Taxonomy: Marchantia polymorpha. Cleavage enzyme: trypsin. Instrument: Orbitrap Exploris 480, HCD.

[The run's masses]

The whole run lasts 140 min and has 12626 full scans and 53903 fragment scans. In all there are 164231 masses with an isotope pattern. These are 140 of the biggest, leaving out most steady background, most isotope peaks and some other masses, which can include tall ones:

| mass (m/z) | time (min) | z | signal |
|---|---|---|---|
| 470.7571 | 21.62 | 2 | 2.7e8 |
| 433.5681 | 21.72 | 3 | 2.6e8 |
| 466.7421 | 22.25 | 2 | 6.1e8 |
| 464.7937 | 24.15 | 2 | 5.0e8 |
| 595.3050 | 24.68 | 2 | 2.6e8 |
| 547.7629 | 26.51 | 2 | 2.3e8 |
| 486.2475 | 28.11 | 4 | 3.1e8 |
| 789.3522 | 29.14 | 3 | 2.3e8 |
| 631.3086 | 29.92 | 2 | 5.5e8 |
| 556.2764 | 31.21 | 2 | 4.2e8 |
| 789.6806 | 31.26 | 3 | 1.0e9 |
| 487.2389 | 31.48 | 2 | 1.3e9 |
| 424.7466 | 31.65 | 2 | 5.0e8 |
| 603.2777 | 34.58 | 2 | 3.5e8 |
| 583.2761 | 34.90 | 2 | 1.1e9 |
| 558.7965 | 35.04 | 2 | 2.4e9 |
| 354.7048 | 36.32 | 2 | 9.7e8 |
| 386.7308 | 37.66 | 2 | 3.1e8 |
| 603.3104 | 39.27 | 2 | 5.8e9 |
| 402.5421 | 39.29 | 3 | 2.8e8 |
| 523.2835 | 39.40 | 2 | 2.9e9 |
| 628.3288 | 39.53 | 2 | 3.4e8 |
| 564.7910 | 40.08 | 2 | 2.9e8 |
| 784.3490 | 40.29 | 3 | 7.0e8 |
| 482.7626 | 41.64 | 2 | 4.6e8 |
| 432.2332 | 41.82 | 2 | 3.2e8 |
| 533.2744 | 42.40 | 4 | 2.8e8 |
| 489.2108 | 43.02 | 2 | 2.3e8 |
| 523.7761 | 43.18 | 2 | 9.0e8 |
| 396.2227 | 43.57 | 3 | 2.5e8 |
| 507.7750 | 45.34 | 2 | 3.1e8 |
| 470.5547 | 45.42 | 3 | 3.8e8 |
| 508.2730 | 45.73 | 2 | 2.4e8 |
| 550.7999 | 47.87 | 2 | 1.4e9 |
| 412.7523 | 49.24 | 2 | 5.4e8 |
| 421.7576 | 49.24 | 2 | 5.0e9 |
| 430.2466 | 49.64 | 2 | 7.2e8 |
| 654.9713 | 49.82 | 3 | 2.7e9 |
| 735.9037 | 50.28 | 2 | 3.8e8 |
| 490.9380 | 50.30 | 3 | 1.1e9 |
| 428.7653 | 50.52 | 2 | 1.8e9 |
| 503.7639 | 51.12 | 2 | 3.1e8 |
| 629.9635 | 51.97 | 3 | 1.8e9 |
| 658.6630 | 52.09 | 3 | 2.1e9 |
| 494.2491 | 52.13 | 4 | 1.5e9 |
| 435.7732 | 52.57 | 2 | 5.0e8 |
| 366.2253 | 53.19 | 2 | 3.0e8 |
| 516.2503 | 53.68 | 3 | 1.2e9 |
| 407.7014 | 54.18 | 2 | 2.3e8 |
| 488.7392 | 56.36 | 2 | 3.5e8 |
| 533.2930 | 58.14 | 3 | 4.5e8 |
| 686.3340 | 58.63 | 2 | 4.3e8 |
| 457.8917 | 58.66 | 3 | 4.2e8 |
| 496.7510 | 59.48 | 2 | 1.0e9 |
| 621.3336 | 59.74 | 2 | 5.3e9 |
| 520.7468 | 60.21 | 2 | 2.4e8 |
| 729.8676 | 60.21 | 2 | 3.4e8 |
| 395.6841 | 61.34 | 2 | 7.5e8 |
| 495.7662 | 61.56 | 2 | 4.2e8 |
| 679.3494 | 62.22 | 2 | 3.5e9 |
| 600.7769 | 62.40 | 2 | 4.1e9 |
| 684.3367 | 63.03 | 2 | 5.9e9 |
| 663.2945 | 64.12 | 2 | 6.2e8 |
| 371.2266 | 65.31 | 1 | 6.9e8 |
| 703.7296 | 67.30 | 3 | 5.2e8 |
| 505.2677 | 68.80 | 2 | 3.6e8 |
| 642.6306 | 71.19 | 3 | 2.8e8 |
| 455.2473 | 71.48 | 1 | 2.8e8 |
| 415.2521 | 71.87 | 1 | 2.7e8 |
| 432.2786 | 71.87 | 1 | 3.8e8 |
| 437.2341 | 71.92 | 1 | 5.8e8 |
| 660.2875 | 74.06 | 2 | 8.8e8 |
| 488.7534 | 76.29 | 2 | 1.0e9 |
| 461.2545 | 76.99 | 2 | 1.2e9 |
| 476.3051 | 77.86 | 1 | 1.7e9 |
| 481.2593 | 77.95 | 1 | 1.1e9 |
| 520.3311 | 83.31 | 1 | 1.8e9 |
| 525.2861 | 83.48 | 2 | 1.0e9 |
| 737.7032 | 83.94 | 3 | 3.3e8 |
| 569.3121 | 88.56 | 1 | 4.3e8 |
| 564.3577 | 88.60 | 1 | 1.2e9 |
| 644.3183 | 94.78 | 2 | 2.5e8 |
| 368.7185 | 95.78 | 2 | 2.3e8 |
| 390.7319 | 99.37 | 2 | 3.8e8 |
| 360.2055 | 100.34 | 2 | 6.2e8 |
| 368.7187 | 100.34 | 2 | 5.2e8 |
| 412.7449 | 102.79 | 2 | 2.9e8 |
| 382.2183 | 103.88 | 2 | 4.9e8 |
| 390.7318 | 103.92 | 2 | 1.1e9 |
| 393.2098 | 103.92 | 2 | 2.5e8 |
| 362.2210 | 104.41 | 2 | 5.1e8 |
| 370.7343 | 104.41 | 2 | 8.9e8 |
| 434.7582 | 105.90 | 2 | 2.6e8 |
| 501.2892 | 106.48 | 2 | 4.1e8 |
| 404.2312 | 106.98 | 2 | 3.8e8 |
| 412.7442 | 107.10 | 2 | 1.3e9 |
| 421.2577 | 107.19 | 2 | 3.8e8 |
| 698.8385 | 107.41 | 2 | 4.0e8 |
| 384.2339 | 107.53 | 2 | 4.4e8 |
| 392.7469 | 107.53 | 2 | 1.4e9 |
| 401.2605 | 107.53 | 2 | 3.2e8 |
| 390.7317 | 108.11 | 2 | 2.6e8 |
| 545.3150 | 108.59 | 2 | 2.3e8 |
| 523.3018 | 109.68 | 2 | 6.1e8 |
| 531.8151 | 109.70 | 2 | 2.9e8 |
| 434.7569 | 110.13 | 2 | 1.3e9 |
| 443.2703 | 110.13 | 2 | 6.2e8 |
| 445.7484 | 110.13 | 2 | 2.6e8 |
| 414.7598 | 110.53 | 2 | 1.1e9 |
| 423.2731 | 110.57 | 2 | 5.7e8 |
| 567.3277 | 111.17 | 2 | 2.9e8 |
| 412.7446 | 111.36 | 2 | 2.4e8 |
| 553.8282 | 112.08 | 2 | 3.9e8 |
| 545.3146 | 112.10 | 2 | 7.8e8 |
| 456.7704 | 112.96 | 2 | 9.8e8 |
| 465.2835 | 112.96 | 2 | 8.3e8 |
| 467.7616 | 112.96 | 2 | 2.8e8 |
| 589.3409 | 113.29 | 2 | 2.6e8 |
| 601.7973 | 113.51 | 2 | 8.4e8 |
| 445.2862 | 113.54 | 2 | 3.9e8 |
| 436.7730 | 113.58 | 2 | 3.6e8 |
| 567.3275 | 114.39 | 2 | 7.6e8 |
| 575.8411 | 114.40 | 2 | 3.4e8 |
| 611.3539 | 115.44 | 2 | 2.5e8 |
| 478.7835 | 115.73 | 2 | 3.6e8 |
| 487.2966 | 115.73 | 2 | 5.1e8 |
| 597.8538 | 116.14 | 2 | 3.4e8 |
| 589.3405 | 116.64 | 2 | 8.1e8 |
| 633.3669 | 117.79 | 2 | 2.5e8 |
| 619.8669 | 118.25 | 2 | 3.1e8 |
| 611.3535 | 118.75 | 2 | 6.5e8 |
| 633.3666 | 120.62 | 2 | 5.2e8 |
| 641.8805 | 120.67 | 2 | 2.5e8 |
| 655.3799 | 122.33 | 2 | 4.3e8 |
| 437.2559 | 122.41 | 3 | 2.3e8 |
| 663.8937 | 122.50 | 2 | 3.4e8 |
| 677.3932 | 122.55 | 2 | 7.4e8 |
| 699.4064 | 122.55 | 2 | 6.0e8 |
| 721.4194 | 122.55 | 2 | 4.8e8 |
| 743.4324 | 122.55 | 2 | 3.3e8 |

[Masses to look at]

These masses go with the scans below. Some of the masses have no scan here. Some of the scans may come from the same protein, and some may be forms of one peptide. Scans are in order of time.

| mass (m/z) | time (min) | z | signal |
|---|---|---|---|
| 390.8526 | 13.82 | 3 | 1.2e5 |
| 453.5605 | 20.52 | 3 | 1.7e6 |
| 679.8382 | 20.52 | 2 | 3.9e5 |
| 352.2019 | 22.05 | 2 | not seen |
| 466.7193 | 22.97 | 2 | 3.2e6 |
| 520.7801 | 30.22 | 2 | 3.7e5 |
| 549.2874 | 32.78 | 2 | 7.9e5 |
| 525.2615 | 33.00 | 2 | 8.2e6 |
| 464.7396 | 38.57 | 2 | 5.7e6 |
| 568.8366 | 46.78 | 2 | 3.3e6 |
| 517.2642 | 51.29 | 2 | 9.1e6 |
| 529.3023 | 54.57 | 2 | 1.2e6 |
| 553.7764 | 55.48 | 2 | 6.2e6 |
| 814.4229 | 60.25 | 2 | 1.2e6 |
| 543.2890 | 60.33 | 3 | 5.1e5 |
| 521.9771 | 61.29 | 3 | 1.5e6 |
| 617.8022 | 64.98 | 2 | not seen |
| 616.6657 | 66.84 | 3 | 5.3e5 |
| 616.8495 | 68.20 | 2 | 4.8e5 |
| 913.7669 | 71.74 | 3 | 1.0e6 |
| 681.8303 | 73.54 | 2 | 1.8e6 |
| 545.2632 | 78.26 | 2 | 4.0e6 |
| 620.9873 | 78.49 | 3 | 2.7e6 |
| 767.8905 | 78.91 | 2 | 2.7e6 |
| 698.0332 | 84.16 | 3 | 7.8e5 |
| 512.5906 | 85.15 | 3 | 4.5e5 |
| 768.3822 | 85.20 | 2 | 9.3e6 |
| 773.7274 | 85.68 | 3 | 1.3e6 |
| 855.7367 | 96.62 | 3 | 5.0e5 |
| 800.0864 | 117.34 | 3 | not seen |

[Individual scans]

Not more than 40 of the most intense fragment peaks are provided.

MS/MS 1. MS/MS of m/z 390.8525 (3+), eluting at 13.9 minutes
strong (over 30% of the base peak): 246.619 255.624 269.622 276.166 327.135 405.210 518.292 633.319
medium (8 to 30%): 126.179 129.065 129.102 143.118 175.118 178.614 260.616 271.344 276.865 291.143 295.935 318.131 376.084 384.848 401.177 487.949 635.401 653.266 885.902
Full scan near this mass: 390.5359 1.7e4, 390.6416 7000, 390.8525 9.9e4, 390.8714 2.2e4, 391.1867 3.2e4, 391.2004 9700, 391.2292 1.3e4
Possible peptides: {"ERDHDLETR": 0.99}
Protein: SART-1 family protein DOT2 (AXG93_4776s1070, A0A176VUA6)
Peak annotations: 175.118 [y1] | 260.616 [b4-H2O 2+] | 269.622 [b4 2+] | 276.166 [y2] | 318.131 [b5-H2O 2+] | 327.135 [b5 2+] | 384.848 [p-H2O 3+] | 401.177 [b3] | 405.210 [y3] | 518.292 [y4] | 633.319 [y5] | 653.266 [b5]

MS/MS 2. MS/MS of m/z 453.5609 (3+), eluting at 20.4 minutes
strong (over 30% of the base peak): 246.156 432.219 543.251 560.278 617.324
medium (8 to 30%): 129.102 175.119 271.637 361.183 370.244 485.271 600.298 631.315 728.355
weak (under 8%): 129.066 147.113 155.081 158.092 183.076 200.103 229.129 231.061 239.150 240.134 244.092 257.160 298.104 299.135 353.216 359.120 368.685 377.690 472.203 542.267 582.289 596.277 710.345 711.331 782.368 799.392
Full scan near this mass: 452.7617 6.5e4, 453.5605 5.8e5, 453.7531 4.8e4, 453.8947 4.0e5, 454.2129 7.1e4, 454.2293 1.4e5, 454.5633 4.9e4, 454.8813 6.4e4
Possible peptides: {"KQLDDQAQADAR": 0.99}
Protein: SART-1 family protein DOT2 (AXG93_4776s1070, A0A176VUA6)
Peak annotations: 158.092 [y1-NH3] | 175.119 [y1] | 200.103 [int QA] | 229.129 [y2-NH3] | 231.061 [int DD] | 239.150 [b2-H2O] | 240.134 [b2-NH3] | 244.092 [int DQ] | 246.156 [y2] | 257.160 [b2] | 271.637 [y5-H2O 2+] | 353.216 [b3-NH3] | 359.120 [int DDQ] | 361.183 [y3] | 370.244 [b3] | 432.219 [y4] | 472.203 [int QLDD] | 485.271 [b4] | 542.267 [y5-H2O] | 543.251 [y5-NH3] | 560.278 [y5] | 582.289 [b5-H2O] | 600.298 [b5] | 631.315 [y6] | 710.345 [b6-H2O] | 711.331 [b6-NH3] | 728.355 [b6] | 782.368 [b7-NH3] | 799.392 [b7]

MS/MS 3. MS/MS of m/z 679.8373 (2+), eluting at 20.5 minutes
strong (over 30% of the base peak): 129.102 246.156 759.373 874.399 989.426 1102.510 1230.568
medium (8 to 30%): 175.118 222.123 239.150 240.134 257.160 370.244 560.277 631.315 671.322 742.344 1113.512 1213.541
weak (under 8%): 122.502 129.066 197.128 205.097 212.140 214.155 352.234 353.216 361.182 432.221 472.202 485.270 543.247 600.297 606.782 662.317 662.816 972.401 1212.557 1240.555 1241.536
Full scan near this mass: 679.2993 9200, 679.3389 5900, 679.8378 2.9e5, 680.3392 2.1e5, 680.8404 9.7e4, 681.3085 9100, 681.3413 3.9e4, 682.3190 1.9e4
The same neutral mass as scan 2, in a different charge state and at about the same time. The peaks in common include scan 2's b4, b5, y1, y2, y3, y4, y5 and y6.
Possible peptides: {"KQLDDQAQADAR": 0.99}
Protein: SART-1 family protein DOT2 (AXG93_4776s1070, A0A176VUA6)
Peak annotations: 175.118 [y1] | 239.150 [b2-H2O] | 240.134 [b2-NH3] | 246.156 [y2] | 257.160 [b2] | 352.234 [b3-H2O] | 353.216 [b3-NH3] | 361.182 [y3] | 370.244 [b3] | 432.221 [y4] | 472.202 [int QLDD] | 485.270 [b4] | 543.247 [y5-NH3] | 560.277 [y5] | 600.297 [b5] | 606.782 [y11-H2O 2+] | 631.315 [y6] | 671.322 [p-NH3 2+] | 742.344 [y7-NH3] | 759.373 [y7] | 874.399 [y8] | 972.401 [y9-NH3] | 989.426 [y9] | 1102.510 [y10] | 1113.512 [b10] | 1212.557 [y11-H2O] | 1213.541 [y11-NH3] | 1230.568 [y11]

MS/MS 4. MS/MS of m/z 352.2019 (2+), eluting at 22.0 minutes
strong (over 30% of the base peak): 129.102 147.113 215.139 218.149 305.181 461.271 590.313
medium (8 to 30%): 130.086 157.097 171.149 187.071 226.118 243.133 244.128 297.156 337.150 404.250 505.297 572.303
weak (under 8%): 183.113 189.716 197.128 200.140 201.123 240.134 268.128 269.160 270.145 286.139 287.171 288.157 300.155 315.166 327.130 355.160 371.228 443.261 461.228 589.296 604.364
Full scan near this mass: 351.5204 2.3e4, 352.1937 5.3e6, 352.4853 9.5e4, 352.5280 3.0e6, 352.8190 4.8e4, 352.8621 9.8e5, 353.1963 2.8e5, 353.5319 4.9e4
Possible peptides: {"LEGVSAK": 0.99}
Protein: SART-1 family protein DOT2 (AXG93_4776s1070, A0A176VUA6)
Peak annotations: 129.102 [y1-H2O] | 130.086 [y1-NH3] | 147.113 [y1] | 157.097 [int GV] | 187.071 [int EG] | 200.140 [y2-H2O] | 201.123 [y2-NH3] | 215.139 [a2] | 218.149 [y2] | 226.118 [int GVS-H2O] | 243.133 [b2] | 244.128 [int GVS] | 268.128 [int EGV-H2O] | 286.139 [int EGV] | 287.171 [y3-H2O] | 288.157 [y3-NH3] | 300.155 [b3] | 305.181 [y3] | 315.166 [int GVSA] | 404.250 [y4] | 443.261 [y5-H2O] | 461.271 [y5] | 572.303 [y6-H2O] | 590.313 [y6]

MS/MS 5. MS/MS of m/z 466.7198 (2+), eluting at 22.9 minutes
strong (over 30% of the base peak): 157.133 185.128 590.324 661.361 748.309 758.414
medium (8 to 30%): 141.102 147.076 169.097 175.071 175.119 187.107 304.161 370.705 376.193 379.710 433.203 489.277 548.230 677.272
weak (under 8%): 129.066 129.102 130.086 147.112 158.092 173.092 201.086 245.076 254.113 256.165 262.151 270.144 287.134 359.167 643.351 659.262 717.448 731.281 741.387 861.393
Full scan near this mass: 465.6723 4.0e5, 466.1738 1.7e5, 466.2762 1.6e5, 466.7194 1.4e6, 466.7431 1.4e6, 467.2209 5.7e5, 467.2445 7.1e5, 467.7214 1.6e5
Possible peptides: {"ALAEDEER": 0.99}
Protein: Sucrose-phosphate synthase (Mp_3g02650, A0AAF6AWS0)
Peak annotations: 157.133 [a2] | 158.092 [y1-NH3] | 173.092 [int AE-CO] | 175.119 [y1] | 185.128 [b2] | 201.086 [int AE] | 245.076 [int ED] | 256.165 [b3] | 287.134 [y2-NH3] | 304.161 [y2] | 433.203 [y3] | 548.230 [y4] | 659.262 [y5-H2O] | 677.272 [y5] | 731.281 [y6-NH3] | 748.309 [y6] | 861.393 [y7]

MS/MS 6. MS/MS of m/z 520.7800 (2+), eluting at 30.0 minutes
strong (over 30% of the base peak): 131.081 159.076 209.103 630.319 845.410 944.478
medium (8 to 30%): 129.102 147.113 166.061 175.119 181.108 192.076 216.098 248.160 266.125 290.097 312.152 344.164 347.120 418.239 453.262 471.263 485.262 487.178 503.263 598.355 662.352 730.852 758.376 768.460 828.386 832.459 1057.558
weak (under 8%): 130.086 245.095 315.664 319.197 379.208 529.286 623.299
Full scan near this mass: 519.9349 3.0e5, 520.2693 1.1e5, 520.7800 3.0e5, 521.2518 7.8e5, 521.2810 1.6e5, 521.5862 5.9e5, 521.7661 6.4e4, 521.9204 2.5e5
Possible peptides: {"AHGLPM(ox)VATK": 0.98}
Protein: Sucrose-phosphate synthase (Mp_3g02650, A0AAF6AWS0)
Peak annotations: 129.102 [y1-H2O] | 130.086 [y1-NH3] | 147.113 [y1] | 181.108 [a2] | 209.103 [b2] | 248.160 [y2] | 266.125 [b3] | 312.152 [b6 2+] | 319.197 [y3] | 344.164 [int PM(ox)V] | 379.208 [b4] | 453.262 [y9-CH4SO 2+] | 485.262 [y9 2+] | 598.355 [y6-CH4SO] | 623.299 [b6] | 662.352 [y6] | 768.460 [y8-CH4SO] | 832.459 [y8]

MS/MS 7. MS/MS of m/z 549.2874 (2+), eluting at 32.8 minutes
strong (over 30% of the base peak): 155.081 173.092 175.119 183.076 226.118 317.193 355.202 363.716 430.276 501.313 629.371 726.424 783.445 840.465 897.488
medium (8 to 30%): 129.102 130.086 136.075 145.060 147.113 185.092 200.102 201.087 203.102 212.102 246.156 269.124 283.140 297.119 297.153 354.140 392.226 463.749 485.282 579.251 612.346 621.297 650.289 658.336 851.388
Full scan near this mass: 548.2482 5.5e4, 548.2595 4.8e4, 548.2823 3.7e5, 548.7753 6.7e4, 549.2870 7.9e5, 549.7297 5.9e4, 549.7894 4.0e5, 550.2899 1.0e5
Possible peptides: {"EAGGGPQAIAAR": 0.99}
Protein: SART-1 family protein DOT2 (AXG93_4776s1070, A0A176VUA6)
Peak annotations: 155.081 [int GP] | 173.092 [a2] | 175.119 [y1] | 183.076 [b2-H2O] | 200.102 [int QA] | 201.087 [b2] | 212.102 [int GGP] | 226.118 [int PQ] | 246.156 [y2] | 269.124 [int GGGP] | 283.140 [int GPQ] | 297.119 [b4-H2O] | 297.153 [int PQA] | 317.193 [y3] | 354.140 [b5-H2O] | 355.202 [y7-NH3 2+] | 363.716 [y7 2+] | 392.226 [y8 2+] | 430.276 [y4] | 501.313 [y5] | 579.251 [b7-H2O] | 612.346 [y6-NH3] | 629.371 [y6] | 650.289 [b8-H2O] | 726.424 [y7] | 783.445 [y8] | 840.465 [y9] | 897.488 [y10]

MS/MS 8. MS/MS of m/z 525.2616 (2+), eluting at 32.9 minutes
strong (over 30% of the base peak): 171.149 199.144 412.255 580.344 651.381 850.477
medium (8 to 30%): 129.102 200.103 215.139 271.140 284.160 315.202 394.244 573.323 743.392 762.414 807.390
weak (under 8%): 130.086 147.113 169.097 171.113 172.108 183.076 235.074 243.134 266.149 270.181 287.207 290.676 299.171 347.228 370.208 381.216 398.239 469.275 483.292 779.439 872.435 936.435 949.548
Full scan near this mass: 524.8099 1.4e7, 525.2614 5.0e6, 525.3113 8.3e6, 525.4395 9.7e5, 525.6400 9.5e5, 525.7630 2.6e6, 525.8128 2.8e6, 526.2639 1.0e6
Possible peptides: {"LESM(ox)PESIK": 0.90}
Protein: Sucrose-phosphate synthase (Mp_3g02650, A0AAF6AWS0)
Peak annotations: 129.102 [y1-H2O] | 130.086 [y1-NH3] | 147.113 [y1] | 215.139 [a2] | 243.134 [b2] | 347.228 [y3] | 573.323 [y5] | 743.392 [y7-CH4SO] | 807.390 [y7] | 872.435 [y8-CH4SO] | 936.435 [y8]
Probably mixed in: VVAQAPAPPAK, 2+, precursor 524.81. Ions: 199.144 [b2] | 270.181 [b3] | 315.202 [y3] | 398.239 [b4] | 412.255 [y4] | 469.275 [b5] | 483.292 [y5] | 580.344 [y6] | 651.381 [y7] | 779.439 [y8] | 850.477 [y9] | 949.548 [y10]

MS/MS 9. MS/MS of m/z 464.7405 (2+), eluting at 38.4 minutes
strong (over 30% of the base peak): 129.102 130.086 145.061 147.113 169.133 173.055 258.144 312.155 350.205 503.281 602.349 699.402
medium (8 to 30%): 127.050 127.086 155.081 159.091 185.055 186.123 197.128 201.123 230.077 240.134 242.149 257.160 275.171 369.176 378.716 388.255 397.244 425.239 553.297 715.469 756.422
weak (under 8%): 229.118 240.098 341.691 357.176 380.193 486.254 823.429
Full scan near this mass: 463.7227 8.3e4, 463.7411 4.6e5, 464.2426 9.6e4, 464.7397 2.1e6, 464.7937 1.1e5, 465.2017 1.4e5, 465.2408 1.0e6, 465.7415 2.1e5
Possible peptides: {"N(deam)GGPVDIQK": 0.99}
Protein: Sucrose-phosphate synthase (Mp_3g02650, A0AAF6AWS0)
Peak annotations: 127.086 [int GP-CO] | 129.102 [y1-H2O] | 130.086 [y1-NH3] | 145.061 [a2] | 147.113 [y1] | 155.081 [int GP] | 169.133 [int PV-CO] | 173.055 [b2] | 197.128 [int PV] | 201.123 [int DI-CO] | 229.118 [int DI] | 230.077 [b3] | 242.149 [int IQ] | 257.160 [y2-H2O] | 258.144 [y2-NH3] | 275.171 [y2] | 312.155 [int PVD] | 341.691 [y6-NH3 2+] | 350.205 [y6 2+] | 357.176 [int DIQ] | 369.176 [int GPVD] | 378.716 [y7 2+] | 388.255 [y3] | 425.239 [int PVDI] | 486.254 [y4-NH3] | 503.281 [y4] | 553.297 [int PVDIQ] | 602.349 [y5] | 699.402 [y6] | 756.422 [y7]

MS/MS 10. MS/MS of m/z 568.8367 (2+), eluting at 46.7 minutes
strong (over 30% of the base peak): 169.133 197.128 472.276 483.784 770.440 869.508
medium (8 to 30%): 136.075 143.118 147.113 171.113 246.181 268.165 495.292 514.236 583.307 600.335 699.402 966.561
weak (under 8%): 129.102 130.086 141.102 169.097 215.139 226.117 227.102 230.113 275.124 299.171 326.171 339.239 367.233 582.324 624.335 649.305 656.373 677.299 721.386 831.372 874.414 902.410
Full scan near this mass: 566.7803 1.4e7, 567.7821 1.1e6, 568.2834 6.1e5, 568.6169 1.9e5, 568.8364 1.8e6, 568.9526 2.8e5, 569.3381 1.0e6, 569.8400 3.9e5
Possible peptides: {"VAPVAVQPEVK": 0.99}
Protein: Small ribosomal subunit protein uS7 domain-containing protein (AXG93_1550s1160, A0A176WQ19)
Peak annotations: 129.102 [y1-H2O] | 130.086 [y1-NH3] | 141.102 [int AP-CO] | 143.118 [a2] | 147.113 [y1] | 169.097 [int AP] | 169.133 [int PV-CO] | 171.113 [b2] | 197.128 [int PV] | 226.117 [int QP] | 227.102 [int PE] | 246.181 [y2] | 268.165 [b3] | 299.171 [int AVQ] | 326.171 [int PEV] | 339.239 [a4] | 367.233 [b4] | 472.276 [y4] | 483.784 [y9 2+] | 495.292 [int PVAVQ] | 582.324 [y5-H2O] | 583.307 [y5-NH3] | 600.335 [y5] | 699.402 [y6] | 770.440 [y7] | 869.508 [y8] | 966.561 [y9]

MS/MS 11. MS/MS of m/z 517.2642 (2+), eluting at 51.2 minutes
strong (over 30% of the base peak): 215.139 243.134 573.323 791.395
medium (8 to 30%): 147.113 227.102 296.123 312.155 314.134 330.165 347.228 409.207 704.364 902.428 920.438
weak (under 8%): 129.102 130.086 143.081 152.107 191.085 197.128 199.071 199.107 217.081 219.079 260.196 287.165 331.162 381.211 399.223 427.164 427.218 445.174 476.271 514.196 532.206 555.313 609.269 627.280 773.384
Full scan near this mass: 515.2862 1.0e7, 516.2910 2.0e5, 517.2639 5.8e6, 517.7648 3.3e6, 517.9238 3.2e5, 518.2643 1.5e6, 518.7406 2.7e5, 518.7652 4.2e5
Relative to scan 8, the neutral mass is about 15.99 Da lighter. Recurring here: that scan's b2, y1, y3 and y5. Moved by the same mass: that scan's y7 to 791.395, y8 to 920.438.
Possible peptides: {"LESMPESIK": 0.99}
Protein: Sucrose-phosphate synthase (Mp_3g02650, A0AAF6AWS0)
Peak annotations: 129.102 [y1-H2O] | 130.086 [y1-NH3] | 147.113 [y1] | 191.085 [int SM-CO] | 199.071 [int ES-H2O] | 199.107 [int PE-CO] | 215.139 [a2] | 217.081 [int ES] | 219.079 [int SM] | 227.102 [int PE] | 243.134 [b2] | 260.196 [y2] | 287.165 [y5 2+] | 296.123 [int PES-H2O] | 312.155 [b3-H2O] | 314.134 [int PES] | 330.165 [b3] | 347.228 [y3] | 427.218 [int PESI] | 445.174 [int ESMP] | 476.271 [y4] | 555.313 [y5-H2O] | 573.323 [y5] | 704.364 [y6] | 773.384 [y7-H2O] | 791.395 [y7] | 902.428 [y8-H2O] | 920.438 [y8]

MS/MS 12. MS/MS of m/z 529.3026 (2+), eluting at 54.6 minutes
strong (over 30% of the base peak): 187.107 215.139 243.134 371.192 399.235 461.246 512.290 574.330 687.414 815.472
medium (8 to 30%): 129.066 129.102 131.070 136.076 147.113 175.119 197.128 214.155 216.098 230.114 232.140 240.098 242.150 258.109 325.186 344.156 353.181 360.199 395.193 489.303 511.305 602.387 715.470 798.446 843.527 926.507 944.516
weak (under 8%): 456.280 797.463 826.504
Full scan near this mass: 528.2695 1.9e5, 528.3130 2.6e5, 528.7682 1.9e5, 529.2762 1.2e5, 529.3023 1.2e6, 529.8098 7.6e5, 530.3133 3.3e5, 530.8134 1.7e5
Possible peptides: {"LEQLLTQGR": 0.99}
Protein: Sucrose-phosphate synthase (Mp_3g02650, A0AAF6AWS0)
Peak annotations: 175.119 [y1] | 214.155 [int QL-CO] | 215.139 [a2] | 230.114 [int TQ] | 232.140 [y2] | 240.098 [int EQ-H2O] | 242.150 [int QL] | 243.134 [b2] | 258.109 [int EQ] | 353.181 [b3-H2O] | 360.199 [y3] | 371.192 [b3] | 399.235 [y7-H2O 2+] | 456.280 [int QLLT] | 461.246 [y4] | 574.330 [y5] | 687.414 [y6] | 797.463 [y7-H2O] | 798.446 [y7-NH3] | 815.472 [y7] | 926.507 [y8-H2O] | 944.516 [y8]

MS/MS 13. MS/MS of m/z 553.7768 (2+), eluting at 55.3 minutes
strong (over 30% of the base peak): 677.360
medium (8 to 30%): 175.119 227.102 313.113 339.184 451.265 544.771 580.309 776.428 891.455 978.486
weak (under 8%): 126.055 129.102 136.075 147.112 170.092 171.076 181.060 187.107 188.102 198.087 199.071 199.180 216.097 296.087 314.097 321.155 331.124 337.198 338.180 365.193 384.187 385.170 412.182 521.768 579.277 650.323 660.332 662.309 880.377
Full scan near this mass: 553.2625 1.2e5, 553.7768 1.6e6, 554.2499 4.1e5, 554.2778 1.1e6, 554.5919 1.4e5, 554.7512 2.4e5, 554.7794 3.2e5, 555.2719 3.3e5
Possible peptides: {"QSDVPEIYR": 0.99}
Protein: Sucrose-phosphate synthase (Mp_3g02650, A0AAF6AWS0)
Peak annotations: 136.075 [imm. Y] | 175.119 [y1] | 188.102 [a2] | 198.087 [b2-H2O] | 199.071 [b2-NH3] | 216.097 [b2] | 227.102 [int PE] | 313.113 [b3-H2O] | 314.097 [b3-NH3] | 321.155 [y2-NH3] | 331.124 [b3] | 338.180 [y2] | 339.184 [y5 2+] | 412.182 [b4-H2O] | 451.265 [y3] | 544.771 [p-H2O 2+] | 580.309 [y4] | 660.332 [y5-NH3] | 677.360 [y5] | 776.428 [y6] | 891.455 [y7] | 978.486 [y8]

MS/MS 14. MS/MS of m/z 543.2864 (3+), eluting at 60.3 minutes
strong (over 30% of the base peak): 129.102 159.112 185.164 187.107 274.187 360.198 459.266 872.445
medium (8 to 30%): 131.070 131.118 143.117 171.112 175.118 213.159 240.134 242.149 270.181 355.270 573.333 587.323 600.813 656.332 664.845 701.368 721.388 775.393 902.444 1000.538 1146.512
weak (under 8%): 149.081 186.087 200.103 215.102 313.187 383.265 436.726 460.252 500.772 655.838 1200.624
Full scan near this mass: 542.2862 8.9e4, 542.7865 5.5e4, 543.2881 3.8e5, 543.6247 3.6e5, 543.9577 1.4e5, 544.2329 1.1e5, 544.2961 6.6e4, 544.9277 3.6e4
Possible peptides: {"LVGIVDESNNQVGQR": 0.99}
Protein: SART-1 family protein DOT2 (AXG93_4776s1070, A0A176VUA6)
Peak annotations: 175.118 [y1] | 185.164 [a2] | 213.159 [b2] | 270.181 [b3] | 355.270 [a4] | 360.198 [y3] | 383.265 [b4] | 459.266 [y4] | 587.323 [y5] | 701.368 [y6] | 902.444 [y8] | 1146.512 [y10]

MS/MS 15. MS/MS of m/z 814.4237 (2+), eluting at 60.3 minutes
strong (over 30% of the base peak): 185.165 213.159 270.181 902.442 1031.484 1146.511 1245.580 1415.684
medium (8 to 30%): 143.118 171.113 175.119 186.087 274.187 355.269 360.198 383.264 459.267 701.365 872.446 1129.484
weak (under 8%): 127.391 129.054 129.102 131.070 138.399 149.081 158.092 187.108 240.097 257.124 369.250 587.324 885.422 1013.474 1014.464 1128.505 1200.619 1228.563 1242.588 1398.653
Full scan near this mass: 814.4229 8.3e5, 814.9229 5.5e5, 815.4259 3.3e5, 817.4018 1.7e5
The same neutral mass as scan 14, in a different charge state and at about the same time. Shared peaks include that scan's b4, y1, y3, y4, y5, y6, y8 and y10.
Possible peptides: {"LVGIVDESNNQVGQR": 0.99}
Protein: SART-1 family protein DOT2 (AXG93_4776s1070, A0A176VUA6)
Peak annotations: 143.118 [int GI-CO] | 158.092 [y1-NH3] | 171.113 [int GI] | 175.119 [y1] | 185.165 [a2] | 186.087 [int GQ] | 213.159 [b2] | 270.181 [b3] | 355.269 [a4] | 360.198 [y3] | 369.250 [int VGIV] | 383.264 [b4] | 459.267 [y4] | 587.324 [y5] | 701.365 [y6] | 885.422 [y8-NH3] | 902.442 [y8] | 1013.474 [y9-H2O] | 1014.464 [y9-NH3] | 1031.484 [y9] | 1128.505 [y10-H2O] | 1129.484 [y10-NH3] | 1146.511 [y10] | 1228.563 [y11-NH3] | 1245.580 [y11] | 1398.653 [y13-NH3] | 1415.684 [y13]

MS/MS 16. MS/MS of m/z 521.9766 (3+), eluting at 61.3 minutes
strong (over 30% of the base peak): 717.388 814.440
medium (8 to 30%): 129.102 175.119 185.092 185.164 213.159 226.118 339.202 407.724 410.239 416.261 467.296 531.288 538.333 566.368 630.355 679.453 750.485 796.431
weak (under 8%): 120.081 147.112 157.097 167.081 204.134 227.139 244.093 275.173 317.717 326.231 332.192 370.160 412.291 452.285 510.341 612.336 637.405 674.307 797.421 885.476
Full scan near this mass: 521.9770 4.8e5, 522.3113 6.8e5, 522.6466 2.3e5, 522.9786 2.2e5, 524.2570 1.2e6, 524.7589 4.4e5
Possible peptides: {"VLKPQLAPSVDQIR": 0.99}
Protein: Sucrose-phosphate synthase (Mp_3g02650, A0AAF6AWS0)
Peak annotations: 157.097 [int PS-CO] | 167.081 [int PS-H2O] | 175.119 [y1] | 185.092 [int PS] | 185.164 [a2] | 213.159 [b2] | 226.118 [int PQ] | 244.093 [int DQ] | 275.173 [b5-NH3 2+] | 339.202 [int PQL] | 407.724 [y7 2+] | 410.239 [int PQLA] | 416.261 [y3] | 467.296 [int LKPQ] | 531.288 [y4] | 566.368 [b5] | 612.336 [y11 2+] | 630.355 [y5] | 679.453 [b6] | 717.388 [y6] | 750.485 [b7] | 796.431 [y7-H2O] | 797.421 [y7-NH3] | 814.440 [y7] | 885.476 [y8]

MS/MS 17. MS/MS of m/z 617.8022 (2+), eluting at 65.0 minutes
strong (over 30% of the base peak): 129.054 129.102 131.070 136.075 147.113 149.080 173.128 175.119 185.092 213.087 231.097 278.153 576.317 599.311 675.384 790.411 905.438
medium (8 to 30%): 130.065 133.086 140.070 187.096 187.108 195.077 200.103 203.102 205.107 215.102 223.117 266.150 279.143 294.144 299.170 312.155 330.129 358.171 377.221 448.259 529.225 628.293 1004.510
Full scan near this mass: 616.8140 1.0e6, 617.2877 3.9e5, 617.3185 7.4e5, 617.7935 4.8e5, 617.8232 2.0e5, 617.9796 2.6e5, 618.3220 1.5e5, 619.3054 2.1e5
Possible peptides: {"ETVDDVGAAVMK": 0.99}
Protein: Sucrose-phosphate synthase (Mp_3g02650, A0AAF6AWS0)
Peak annotations: 129.102 [y1-H2O] | 147.113 [y1] | 187.108 [int VD-CO] | 200.103 [int GAA] | 203.102 [a2] | 213.087 [b2-H2O] | 215.102 [int VD] | 231.097 [b2] | 278.153 [y2] | 299.170 [int VGAA] | 312.155 [b3-H2O] | 330.129 [int VDD] | 377.221 [y3] | 448.259 [y4] | 576.317 [y6] | 675.384 [y7] | 790.411 [y8] | 905.438 [y9] | 1004.510 [y10]

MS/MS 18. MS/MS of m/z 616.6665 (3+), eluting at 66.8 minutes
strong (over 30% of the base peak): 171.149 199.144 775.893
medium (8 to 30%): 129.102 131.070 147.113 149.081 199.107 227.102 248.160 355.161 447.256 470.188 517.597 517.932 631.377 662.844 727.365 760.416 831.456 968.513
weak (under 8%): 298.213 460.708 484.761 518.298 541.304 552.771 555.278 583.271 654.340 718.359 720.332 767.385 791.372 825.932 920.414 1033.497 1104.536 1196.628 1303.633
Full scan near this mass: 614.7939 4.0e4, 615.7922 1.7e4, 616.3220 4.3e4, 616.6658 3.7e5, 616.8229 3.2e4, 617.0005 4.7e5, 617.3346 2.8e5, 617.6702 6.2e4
Possible peptides: {"VVVPEQDLHAELAAQTK": 0.99}
Protein: Uncharacterized protein (AXG93_3817s1060, A0A176W0E5)
Peak annotations: 129.102 [y1-H2O] | 147.113 [y1] | 171.149 [a2] | 199.107 [int PE-CO] | 199.144 [b2] | 227.102 [int PE] | 248.160 [y2] | 298.213 [b3] | 355.161 [int PEQ] | 447.256 [y4] | 470.188 [int PEQD] | 484.761 [y9 2+] | 517.597 [y14 3+] | 517.932 [y14 3+ 13C] | 518.298 [y5] | 541.304 [y10 2+] | 583.271 [int PEQDL] | 631.377 [y6] | 662.844 [y12 2+] | 718.359 [y13-H2O 2+] | 720.332 [int PEQDLH] | 727.365 [y13 2+] | 760.416 [y7] | 767.385 [b7] | 775.893 [y14 2+] | 831.456 [y8] | 968.513 [y9] | 1196.628 [y11]

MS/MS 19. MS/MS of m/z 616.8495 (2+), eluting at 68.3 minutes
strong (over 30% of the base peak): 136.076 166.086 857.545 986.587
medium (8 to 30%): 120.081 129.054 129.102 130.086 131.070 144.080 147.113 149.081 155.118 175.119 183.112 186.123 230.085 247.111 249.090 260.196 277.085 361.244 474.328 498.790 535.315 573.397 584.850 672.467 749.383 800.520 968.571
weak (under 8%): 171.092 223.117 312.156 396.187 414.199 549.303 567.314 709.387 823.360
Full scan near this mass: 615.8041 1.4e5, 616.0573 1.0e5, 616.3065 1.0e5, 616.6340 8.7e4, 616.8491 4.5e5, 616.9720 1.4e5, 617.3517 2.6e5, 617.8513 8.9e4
Possible peptides: {"VM(ox)EGGAVVLTLK": 0.99}
Protein: SART-1 family protein DOT2 (AXG93_4776s1070, A0A176VUA6)
Peak annotations: 129.102 [y1-H2O] | 130.086 [y1-NH3] | 147.113 [y1] | 183.112 [b2-CH4SO] | 247.111 [b2] | 260.196 [y2] | 312.156 [b3-CH4SO] | 361.244 [y3] | 474.328 [y4] | 535.315 [y11-CH4SO 2+] | 567.314 [y11 2+] | 573.397 [y5] | 584.850 [p-CH4SO 2+] | 672.467 [y6] | 800.520 [y8] | 857.545 [y9] | 968.571 [y10-H2O] | 986.587 [y10]

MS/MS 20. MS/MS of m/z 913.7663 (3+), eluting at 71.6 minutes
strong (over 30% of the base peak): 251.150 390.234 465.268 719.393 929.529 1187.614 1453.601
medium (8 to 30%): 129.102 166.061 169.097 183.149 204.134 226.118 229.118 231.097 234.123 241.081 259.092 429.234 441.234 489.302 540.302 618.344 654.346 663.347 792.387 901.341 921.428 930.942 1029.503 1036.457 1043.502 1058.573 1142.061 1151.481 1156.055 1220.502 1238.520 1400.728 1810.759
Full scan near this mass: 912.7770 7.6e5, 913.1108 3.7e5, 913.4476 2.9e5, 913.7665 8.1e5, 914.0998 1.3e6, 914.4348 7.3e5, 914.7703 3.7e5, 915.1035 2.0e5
Possible peptides: {"IHPSVEEEDDSTGGVEEPITEVSVGK": 0.99}
Protein: SART-1 family protein DOT2 (AXG93_4776s1070, A0A176VUA6)
Peak annotations: 129.102 [y1-H2O] | 204.134 [y2] | 229.118 [int VE] | 231.097 [int TE] | 241.081 [int EE-H2O] | 251.150 [b2] | 259.092 [int EE] | 390.234 [y4] | 441.234 [int EPIT] | 465.268 [y9 2+] | 489.302 [y5] | 540.302 [int PITEV] | 618.344 [y6] | 663.347 [b6] | 719.393 [y7] | 792.387 [b7] | 921.428 [b8] | 929.529 [y9] | 1036.457 [b9] | 1058.573 [y10] | 1151.481 [b10] | 1187.614 [y11] | 1220.502 [b11-H2O] | 1238.520 [b11] | 1400.728 [y14] | 1453.601 [b14] | 1810.759 [b17]

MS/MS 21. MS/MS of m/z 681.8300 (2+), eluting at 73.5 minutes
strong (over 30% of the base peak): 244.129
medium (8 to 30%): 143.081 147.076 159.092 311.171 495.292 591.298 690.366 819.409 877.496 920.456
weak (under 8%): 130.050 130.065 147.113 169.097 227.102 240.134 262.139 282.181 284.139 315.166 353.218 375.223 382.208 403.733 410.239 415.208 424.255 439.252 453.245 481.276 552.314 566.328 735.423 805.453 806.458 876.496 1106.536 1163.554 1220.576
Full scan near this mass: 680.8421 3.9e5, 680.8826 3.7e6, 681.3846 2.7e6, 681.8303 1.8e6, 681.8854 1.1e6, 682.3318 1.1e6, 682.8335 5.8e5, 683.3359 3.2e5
Possible peptides: {"AAGGWTEVSELDK": 0.99}
Protein: SART-1 family protein DOT2 (AXG93_4776s1070, A0A176VUA6)
Peak annotations: 143.081 [b2] | 147.113 [y1] | 159.092 [imm. W] | 244.129 [y2-H2O] | 262.139 [y2] | 375.223 [y3] | 591.298 [y5] | 690.366 [y6] | 819.409 [y7] | 920.456 [y8] | 1106.536 [y9] | 1163.554 [y10] | 1220.576 [y11]

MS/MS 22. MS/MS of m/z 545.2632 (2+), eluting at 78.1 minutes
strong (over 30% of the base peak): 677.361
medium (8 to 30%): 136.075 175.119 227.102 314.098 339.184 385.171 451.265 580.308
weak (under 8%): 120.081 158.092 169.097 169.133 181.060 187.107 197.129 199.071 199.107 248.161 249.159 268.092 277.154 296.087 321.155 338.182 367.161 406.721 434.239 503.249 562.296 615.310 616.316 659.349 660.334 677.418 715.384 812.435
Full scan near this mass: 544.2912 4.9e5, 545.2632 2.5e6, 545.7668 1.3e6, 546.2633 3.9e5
Compared with scan 13, this peptide measures about 17.03 Da lighter. Recurring here: scan 13's y1, y2, y3, y4, y5 and y5 2+. Moved by the same mass: that scan's b2 to 199.071, b3 to 314.098.
Possible peptides: {"(pyro)-QSDVPEIYR": 0.99}
Protein: Sucrose-phosphate synthase (Mp_3g02650, A0AAF6AWS0)
Peak annotations: 136.075 [imm. Y] | 158.092 [y1-NH3] | 169.133 [int VP-CO] | 175.119 [y1] | 181.060 [b2-H2O] | 197.129 [int VP] | 199.071 [b2] | 199.107 [int PE-CO] | 227.102 [int PE] | 249.159 [int IY-CO] | 277.154 [int IY] | 296.087 [b3-H2O] | 314.098 [b3] | 321.155 [y2-NH3] | 338.182 [y2] | 339.184 [y5 2+] | 434.239 [y3-NH3] | 451.265 [y3] | 503.249 [int PEIY] | 562.296 [y4-H2O] | 580.308 [y4] | 659.349 [y5-H2O] | 660.334 [y5-NH3] | 677.361 [y5]

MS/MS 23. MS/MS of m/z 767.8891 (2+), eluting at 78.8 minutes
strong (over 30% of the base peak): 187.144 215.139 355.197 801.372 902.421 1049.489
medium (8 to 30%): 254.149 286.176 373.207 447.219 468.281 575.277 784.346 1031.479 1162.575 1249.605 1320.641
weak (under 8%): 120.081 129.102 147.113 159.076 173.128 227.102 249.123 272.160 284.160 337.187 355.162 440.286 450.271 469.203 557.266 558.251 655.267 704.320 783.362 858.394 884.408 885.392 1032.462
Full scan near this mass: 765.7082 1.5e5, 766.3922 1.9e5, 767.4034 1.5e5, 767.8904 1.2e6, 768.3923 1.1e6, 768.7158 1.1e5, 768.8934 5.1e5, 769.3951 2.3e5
Possible peptides: {"TLASIFTPEQNGEK": 0.99}
Protein: Sucrose-phosphate synthase (Mp_3g02650, A0AAF6AWS0)
Peak annotations: 120.081 [imm. F] | 129.102 [y1-H2O] | 147.113 [y1] | 159.076 [int AS] | 187.144 [a2] | 215.139 [b2] | 227.102 [int PE] | 249.123 [int FT] | 254.149 [int LAS-H2O] | 272.160 [int LAS] | 286.176 [b3] | 355.162 [int PEQ] | 355.197 [b4-H2O] | 373.207 [b4] | 447.219 [y4] | 468.281 [b5-H2O] | 469.203 [int PEQN] | 557.266 [y5-H2O] | 558.251 [y5-NH3] | 575.277 [y5] | 655.267 [int PEQNGE] | 704.320 [y6] | 783.362 [y7-H2O] | 784.346 [y7-NH3] | 801.372 [y7] | 884.408 [y8-H2O] | 885.392 [y8-NH3] | 902.421 [y8] | 1031.479 [y9-H2O] | 1032.462 [y9-NH3] | 1049.489 [y9] | 1162.575 [y10] | 1249.605 [y11] | 1320.641 [y12]

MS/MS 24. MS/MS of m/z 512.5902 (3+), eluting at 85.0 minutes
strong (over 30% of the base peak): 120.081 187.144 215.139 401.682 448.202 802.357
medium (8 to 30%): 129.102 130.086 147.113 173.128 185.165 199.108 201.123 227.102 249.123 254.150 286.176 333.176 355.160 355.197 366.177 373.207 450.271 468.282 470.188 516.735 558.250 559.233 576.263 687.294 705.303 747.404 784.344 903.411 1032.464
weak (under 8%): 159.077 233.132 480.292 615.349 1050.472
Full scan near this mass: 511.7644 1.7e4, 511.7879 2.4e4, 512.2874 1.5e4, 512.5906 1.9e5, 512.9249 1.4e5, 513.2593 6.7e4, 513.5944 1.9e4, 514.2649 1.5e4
Relative to scan 23, this peptide measures about 0.99 Da heavier. Recurring here: that scan's b2, b3, b4 and y1. Shifted by that mass: that scan's y4 to 448.202, y5 to 576.263, y6 to 705.303, y7 to 802.357, y8 to 903.411.
Possible peptides: {"TLASIFTPEQN(deam)GEK": 0.99}
Protein: Sucrose-phosphate synthase (Mp_3g02650, A0AAF6AWS0)
Peak annotations: 120.081 [imm. F] | 129.102 [y1-H2O] | 130.086 [y1-NH3] | 147.113 [y1] | 159.077 [int AS] | 173.128 [int SI-CO] | 187.144 [a2] | 199.108 [int TP] | 201.123 [int SI] | 215.139 [b2] | 227.102 [int PE] | 249.123 [int FT] | 286.176 [b3] | 333.176 [y3] | 355.160 [int PEQ] | 355.197 [b4-H2O] | 373.207 [b4] | 401.682 [y7 2+] | 448.202 [y4] | 468.282 [b5-H2O] | 470.188 [int PEQN(deam)] | 516.735 [y9-H2O 2+] | 558.250 [y5-H2O] | 559.233 [y5-NH3] | 576.263 [y5] | 615.349 [b6-H2O] | 687.294 [y6-H2O] | 705.303 [y6] | 784.344 [y7-H2O] | 802.357 [y7] | 903.411 [y8] | 1032.464 [y9-H2O] | 1050.472 [y9]

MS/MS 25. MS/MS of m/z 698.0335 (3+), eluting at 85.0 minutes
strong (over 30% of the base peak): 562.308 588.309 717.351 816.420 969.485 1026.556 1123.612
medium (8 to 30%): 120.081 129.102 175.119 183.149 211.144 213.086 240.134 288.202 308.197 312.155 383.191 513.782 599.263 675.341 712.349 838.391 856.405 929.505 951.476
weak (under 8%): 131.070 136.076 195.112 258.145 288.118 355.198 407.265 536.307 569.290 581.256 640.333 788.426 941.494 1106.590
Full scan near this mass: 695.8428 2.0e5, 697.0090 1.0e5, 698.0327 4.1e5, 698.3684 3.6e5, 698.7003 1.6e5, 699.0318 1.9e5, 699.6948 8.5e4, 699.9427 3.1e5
Possible peptides: {"EKPDVASELPPIVEGNEIR": 0.99}
Protein: Sucrose-phosphate synthase (Mp_3g02650, A0AAF6AWS0)
Peak annotations: 175.119 [y1] | 183.149 [int LP-CO] | 195.112 [int PP] | 211.144 [int LP] | 213.086 [int PD] | 240.134 [b2-H2O] | 258.145 [b2] | 288.118 [int ASE] | 288.202 [y2] | 308.197 [int LPP] | 312.155 [b6-NH3 2+] | 355.198 [b3] | 383.191 [int PDVA] | 407.265 [int PPIV] | 513.782 [y9 2+] | 536.307 [int PPIVE] | 562.308 [y10 2+] | 569.290 [b5] | 588.309 [y5] | 599.263 [int PDVASE] | 640.333 [b6] | 717.351 [y6] | 816.420 [y7] | 838.391 [b8-H2O] | 856.405 [b8] | 929.505 [y8] | 941.494 [a9] | 951.476 [b9-H2O] | 969.485 [b9] | 1026.556 [y9] | 1106.590 [y10-NH3] | 1123.612 [y10]

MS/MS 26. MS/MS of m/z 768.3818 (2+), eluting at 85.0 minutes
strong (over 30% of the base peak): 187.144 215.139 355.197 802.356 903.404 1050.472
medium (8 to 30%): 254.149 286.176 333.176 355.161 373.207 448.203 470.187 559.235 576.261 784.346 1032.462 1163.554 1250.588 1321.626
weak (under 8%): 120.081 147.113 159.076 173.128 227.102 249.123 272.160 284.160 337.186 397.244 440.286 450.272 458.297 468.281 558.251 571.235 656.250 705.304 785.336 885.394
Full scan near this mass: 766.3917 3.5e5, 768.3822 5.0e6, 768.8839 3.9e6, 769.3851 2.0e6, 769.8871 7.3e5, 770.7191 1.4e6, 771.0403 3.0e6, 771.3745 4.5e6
The same neutral mass as scan 24, at another charge and at about the same time. The peaks in common include that scan's y1, y3, y4, y5, y6, y7, y8 and y9.
Possible peptides: {"TLASIFTPEQN(deam)GEK": 0.99}
Protein: Sucrose-phosphate synthase (Mp_3g02650, A0AAF6AWS0)
Peak annotations: 120.081 [imm. F] | 147.113 [y1] | 159.076 [int AS] | 187.144 [a2] | 215.139 [b2] | 227.102 [int PE] | 249.123 [int FT] | 254.149 [int LAS-H2O] | 272.160 [int LAS] | 286.176 [b3] | 333.176 [y3] | 355.161 [int PEQ] | 355.197 [b4-H2O] | 373.207 [b4] | 448.203 [y4] | 468.281 [b5-H2O] | 470.187 [int PEQN(deam)] | 558.251 [y5-H2O] | 559.235 [y5-NH3] | 576.261 [y5] | 656.250 [int PEQN(deam)GE] | 705.304 [y6] | 784.346 [y7-H2O] | 785.336 [y7-NH3] | 802.356 [y7] | 885.394 [y8-H2O] | 903.404 [y8] | 1032.462 [y9-H2O] | 1050.472 [y9] | 1163.554 [y10] | 1250.588 [y11] | 1321.626 [y12]

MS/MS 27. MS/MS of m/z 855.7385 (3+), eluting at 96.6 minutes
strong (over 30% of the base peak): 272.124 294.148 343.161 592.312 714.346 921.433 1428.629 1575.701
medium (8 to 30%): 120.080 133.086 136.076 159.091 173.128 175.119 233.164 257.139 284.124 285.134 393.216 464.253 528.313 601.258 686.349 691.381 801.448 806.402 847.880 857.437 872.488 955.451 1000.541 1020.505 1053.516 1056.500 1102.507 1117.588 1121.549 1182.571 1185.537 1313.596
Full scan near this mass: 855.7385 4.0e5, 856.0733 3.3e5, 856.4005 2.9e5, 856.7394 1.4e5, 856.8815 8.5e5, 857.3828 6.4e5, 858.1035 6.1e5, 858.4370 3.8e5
Possible peptides: {"GDVAPADGPYISTAETVDDVGAAVM(ox)K": 0.90}
Protein: Sucrose-phosphate synthase (Mp_3g02650, A0AAF6AWS0)
Peak annotations: 136.076 [imm. Y] | 272.124 [b3] | 284.124 [int PAD] | 294.148 [y2] | 343.161 [b4] | 393.216 [y3] | 464.253 [y4] | 528.313 [y6-CH4SO] | 592.312 [y6] | 601.258 [int PADGPY] | 691.381 [y7] | 806.402 [y8] | 857.437 [y9-CH4SO] | 921.433 [y9] | 1020.505 [y10] | 1056.500 [b11] | 1121.549 [y11]

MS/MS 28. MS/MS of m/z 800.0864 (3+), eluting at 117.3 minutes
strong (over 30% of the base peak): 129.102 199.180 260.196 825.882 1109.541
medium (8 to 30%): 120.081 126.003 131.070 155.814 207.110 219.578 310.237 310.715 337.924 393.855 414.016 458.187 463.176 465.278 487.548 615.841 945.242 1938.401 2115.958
Possible peptides: unassigned

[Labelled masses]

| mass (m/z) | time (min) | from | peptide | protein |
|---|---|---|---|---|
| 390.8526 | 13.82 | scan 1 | ERDHDLETR | SART-1 family protein DOT2 (A0A176VUA6) |
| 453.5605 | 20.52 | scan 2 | KQLDDQAQADAR | SART-1 family protein DOT2 (A0A176VUA6) |
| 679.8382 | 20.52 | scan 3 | KQLDDQAQADAR | SART-1 family protein DOT2 (A0A176VUA6) |
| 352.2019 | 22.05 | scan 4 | LEGVSAK | SART-1 family protein DOT2 (A0A176VUA6) |
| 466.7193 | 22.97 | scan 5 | ALAEDEER | Sucrose-phosphate synthase (A0AAF6AWS0) |
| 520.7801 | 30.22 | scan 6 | AHGLPM(ox)VATK | Sucrose-phosphate synthase (A0AAF6AWS0) |
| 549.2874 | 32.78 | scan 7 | EAGGGPQAIAAR | SART-1 family protein DOT2 (A0A176VUA6) |
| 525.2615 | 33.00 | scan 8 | LESM(ox)PESIK | Sucrose-phosphate synthase (A0AAF6AWS0) |
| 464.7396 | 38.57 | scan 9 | N(deam)GGPVDIQK | Sucrose-phosphate synthase (A0AAF6AWS0) |
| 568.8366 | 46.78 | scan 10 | VAPVAVQPEVK | Small ribosomal subunit protein uS7 domain-containing protein (A0A176WQ19) |
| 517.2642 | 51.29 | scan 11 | LESMPESIK | Sucrose-phosphate synthase (A0AAF6AWS0) |
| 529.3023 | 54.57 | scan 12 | LEQLLTQGR | Sucrose-phosphate synthase (A0AAF6AWS0) |
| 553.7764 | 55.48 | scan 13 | QSDVPEIYR | Sucrose-phosphate synthase (A0AAF6AWS0) |
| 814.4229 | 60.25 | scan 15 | LVGIVDESNNQVGQR | SART-1 family protein DOT2 (A0A176VUA6) |
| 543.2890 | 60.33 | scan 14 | LVGIVDESNNQVGQR | SART-1 family protein DOT2 (A0A176VUA6) |
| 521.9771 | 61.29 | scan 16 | VLKPQLAPSVDQIR | Sucrose-phosphate synthase (A0AAF6AWS0) |
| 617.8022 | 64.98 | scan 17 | ETVDDVGAAVMK | Sucrose-phosphate synthase (A0AAF6AWS0) |
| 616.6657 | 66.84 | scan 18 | VVVPEQDLHAELAAQTK | Uncharacterized protein (A0A176W0E5) |
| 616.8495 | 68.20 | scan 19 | VM(ox)EGGAVVLTLK | SART-1 family protein DOT2 (A0A176VUA6) |
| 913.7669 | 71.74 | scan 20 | IHPSVEEEDDSTGGVEEPITEVSVGK | SART-1 family protein DOT2 (A0A176VUA6) |
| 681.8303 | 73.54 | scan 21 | AAGGWTEVSELDK | SART-1 family protein DOT2 (A0A176VUA6) |
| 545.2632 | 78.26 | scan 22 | (pyro)-QSDVPEIYR | Sucrose-phosphate synthase (A0AAF6AWS0) |
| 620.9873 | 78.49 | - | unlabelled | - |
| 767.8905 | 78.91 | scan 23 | TLASIFTPEQNGEK | Sucrose-phosphate synthase (A0AAF6AWS0) |
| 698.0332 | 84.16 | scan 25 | EKPDVASELPPIVEGNEIR | Sucrose-phosphate synthase (A0AAF6AWS0) |
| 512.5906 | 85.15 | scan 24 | TLASIFTPEQN(deam)GEK | Sucrose-phosphate synthase (A0AAF6AWS0) |
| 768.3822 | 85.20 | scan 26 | TLASIFTPEQN(deam)GEK | Sucrose-phosphate synthase (A0AAF6AWS0) |
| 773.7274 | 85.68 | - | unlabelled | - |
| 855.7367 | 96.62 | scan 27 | GDVAPADGPYISTAETVDDVGAAVM(ox)K | Sucrose-phosphate synthase (A0AAF6AWS0) |
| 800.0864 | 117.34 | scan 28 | unlabelled | - |

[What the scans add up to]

- Scans 1, 2, 3, 4, 7, 14, 15, 19, 20 and 21: 8 peptides of SART-1 family protein DOT2 (AXG93_4776s1070, A0A176VUA6). These scans cover residues 260-268, 388-399, 492-498, 566-577, 639-650, 722-760 and 793-807 of its 962 residues.
- Scans 5, 6, 8, 9, 11, 12, 13, 16, 17, 22, 23, 24, 25, 26 and 27: 11 peptides of Sucrose-phosphate synthase (Mp_3g02650, A0AAF6AWS0). These scans cover residues 150-168, 366-374, 587-595, 622-640, 783-791, 930-943, 948-955, 965-978 and 1072-1097 of its 1103 residues.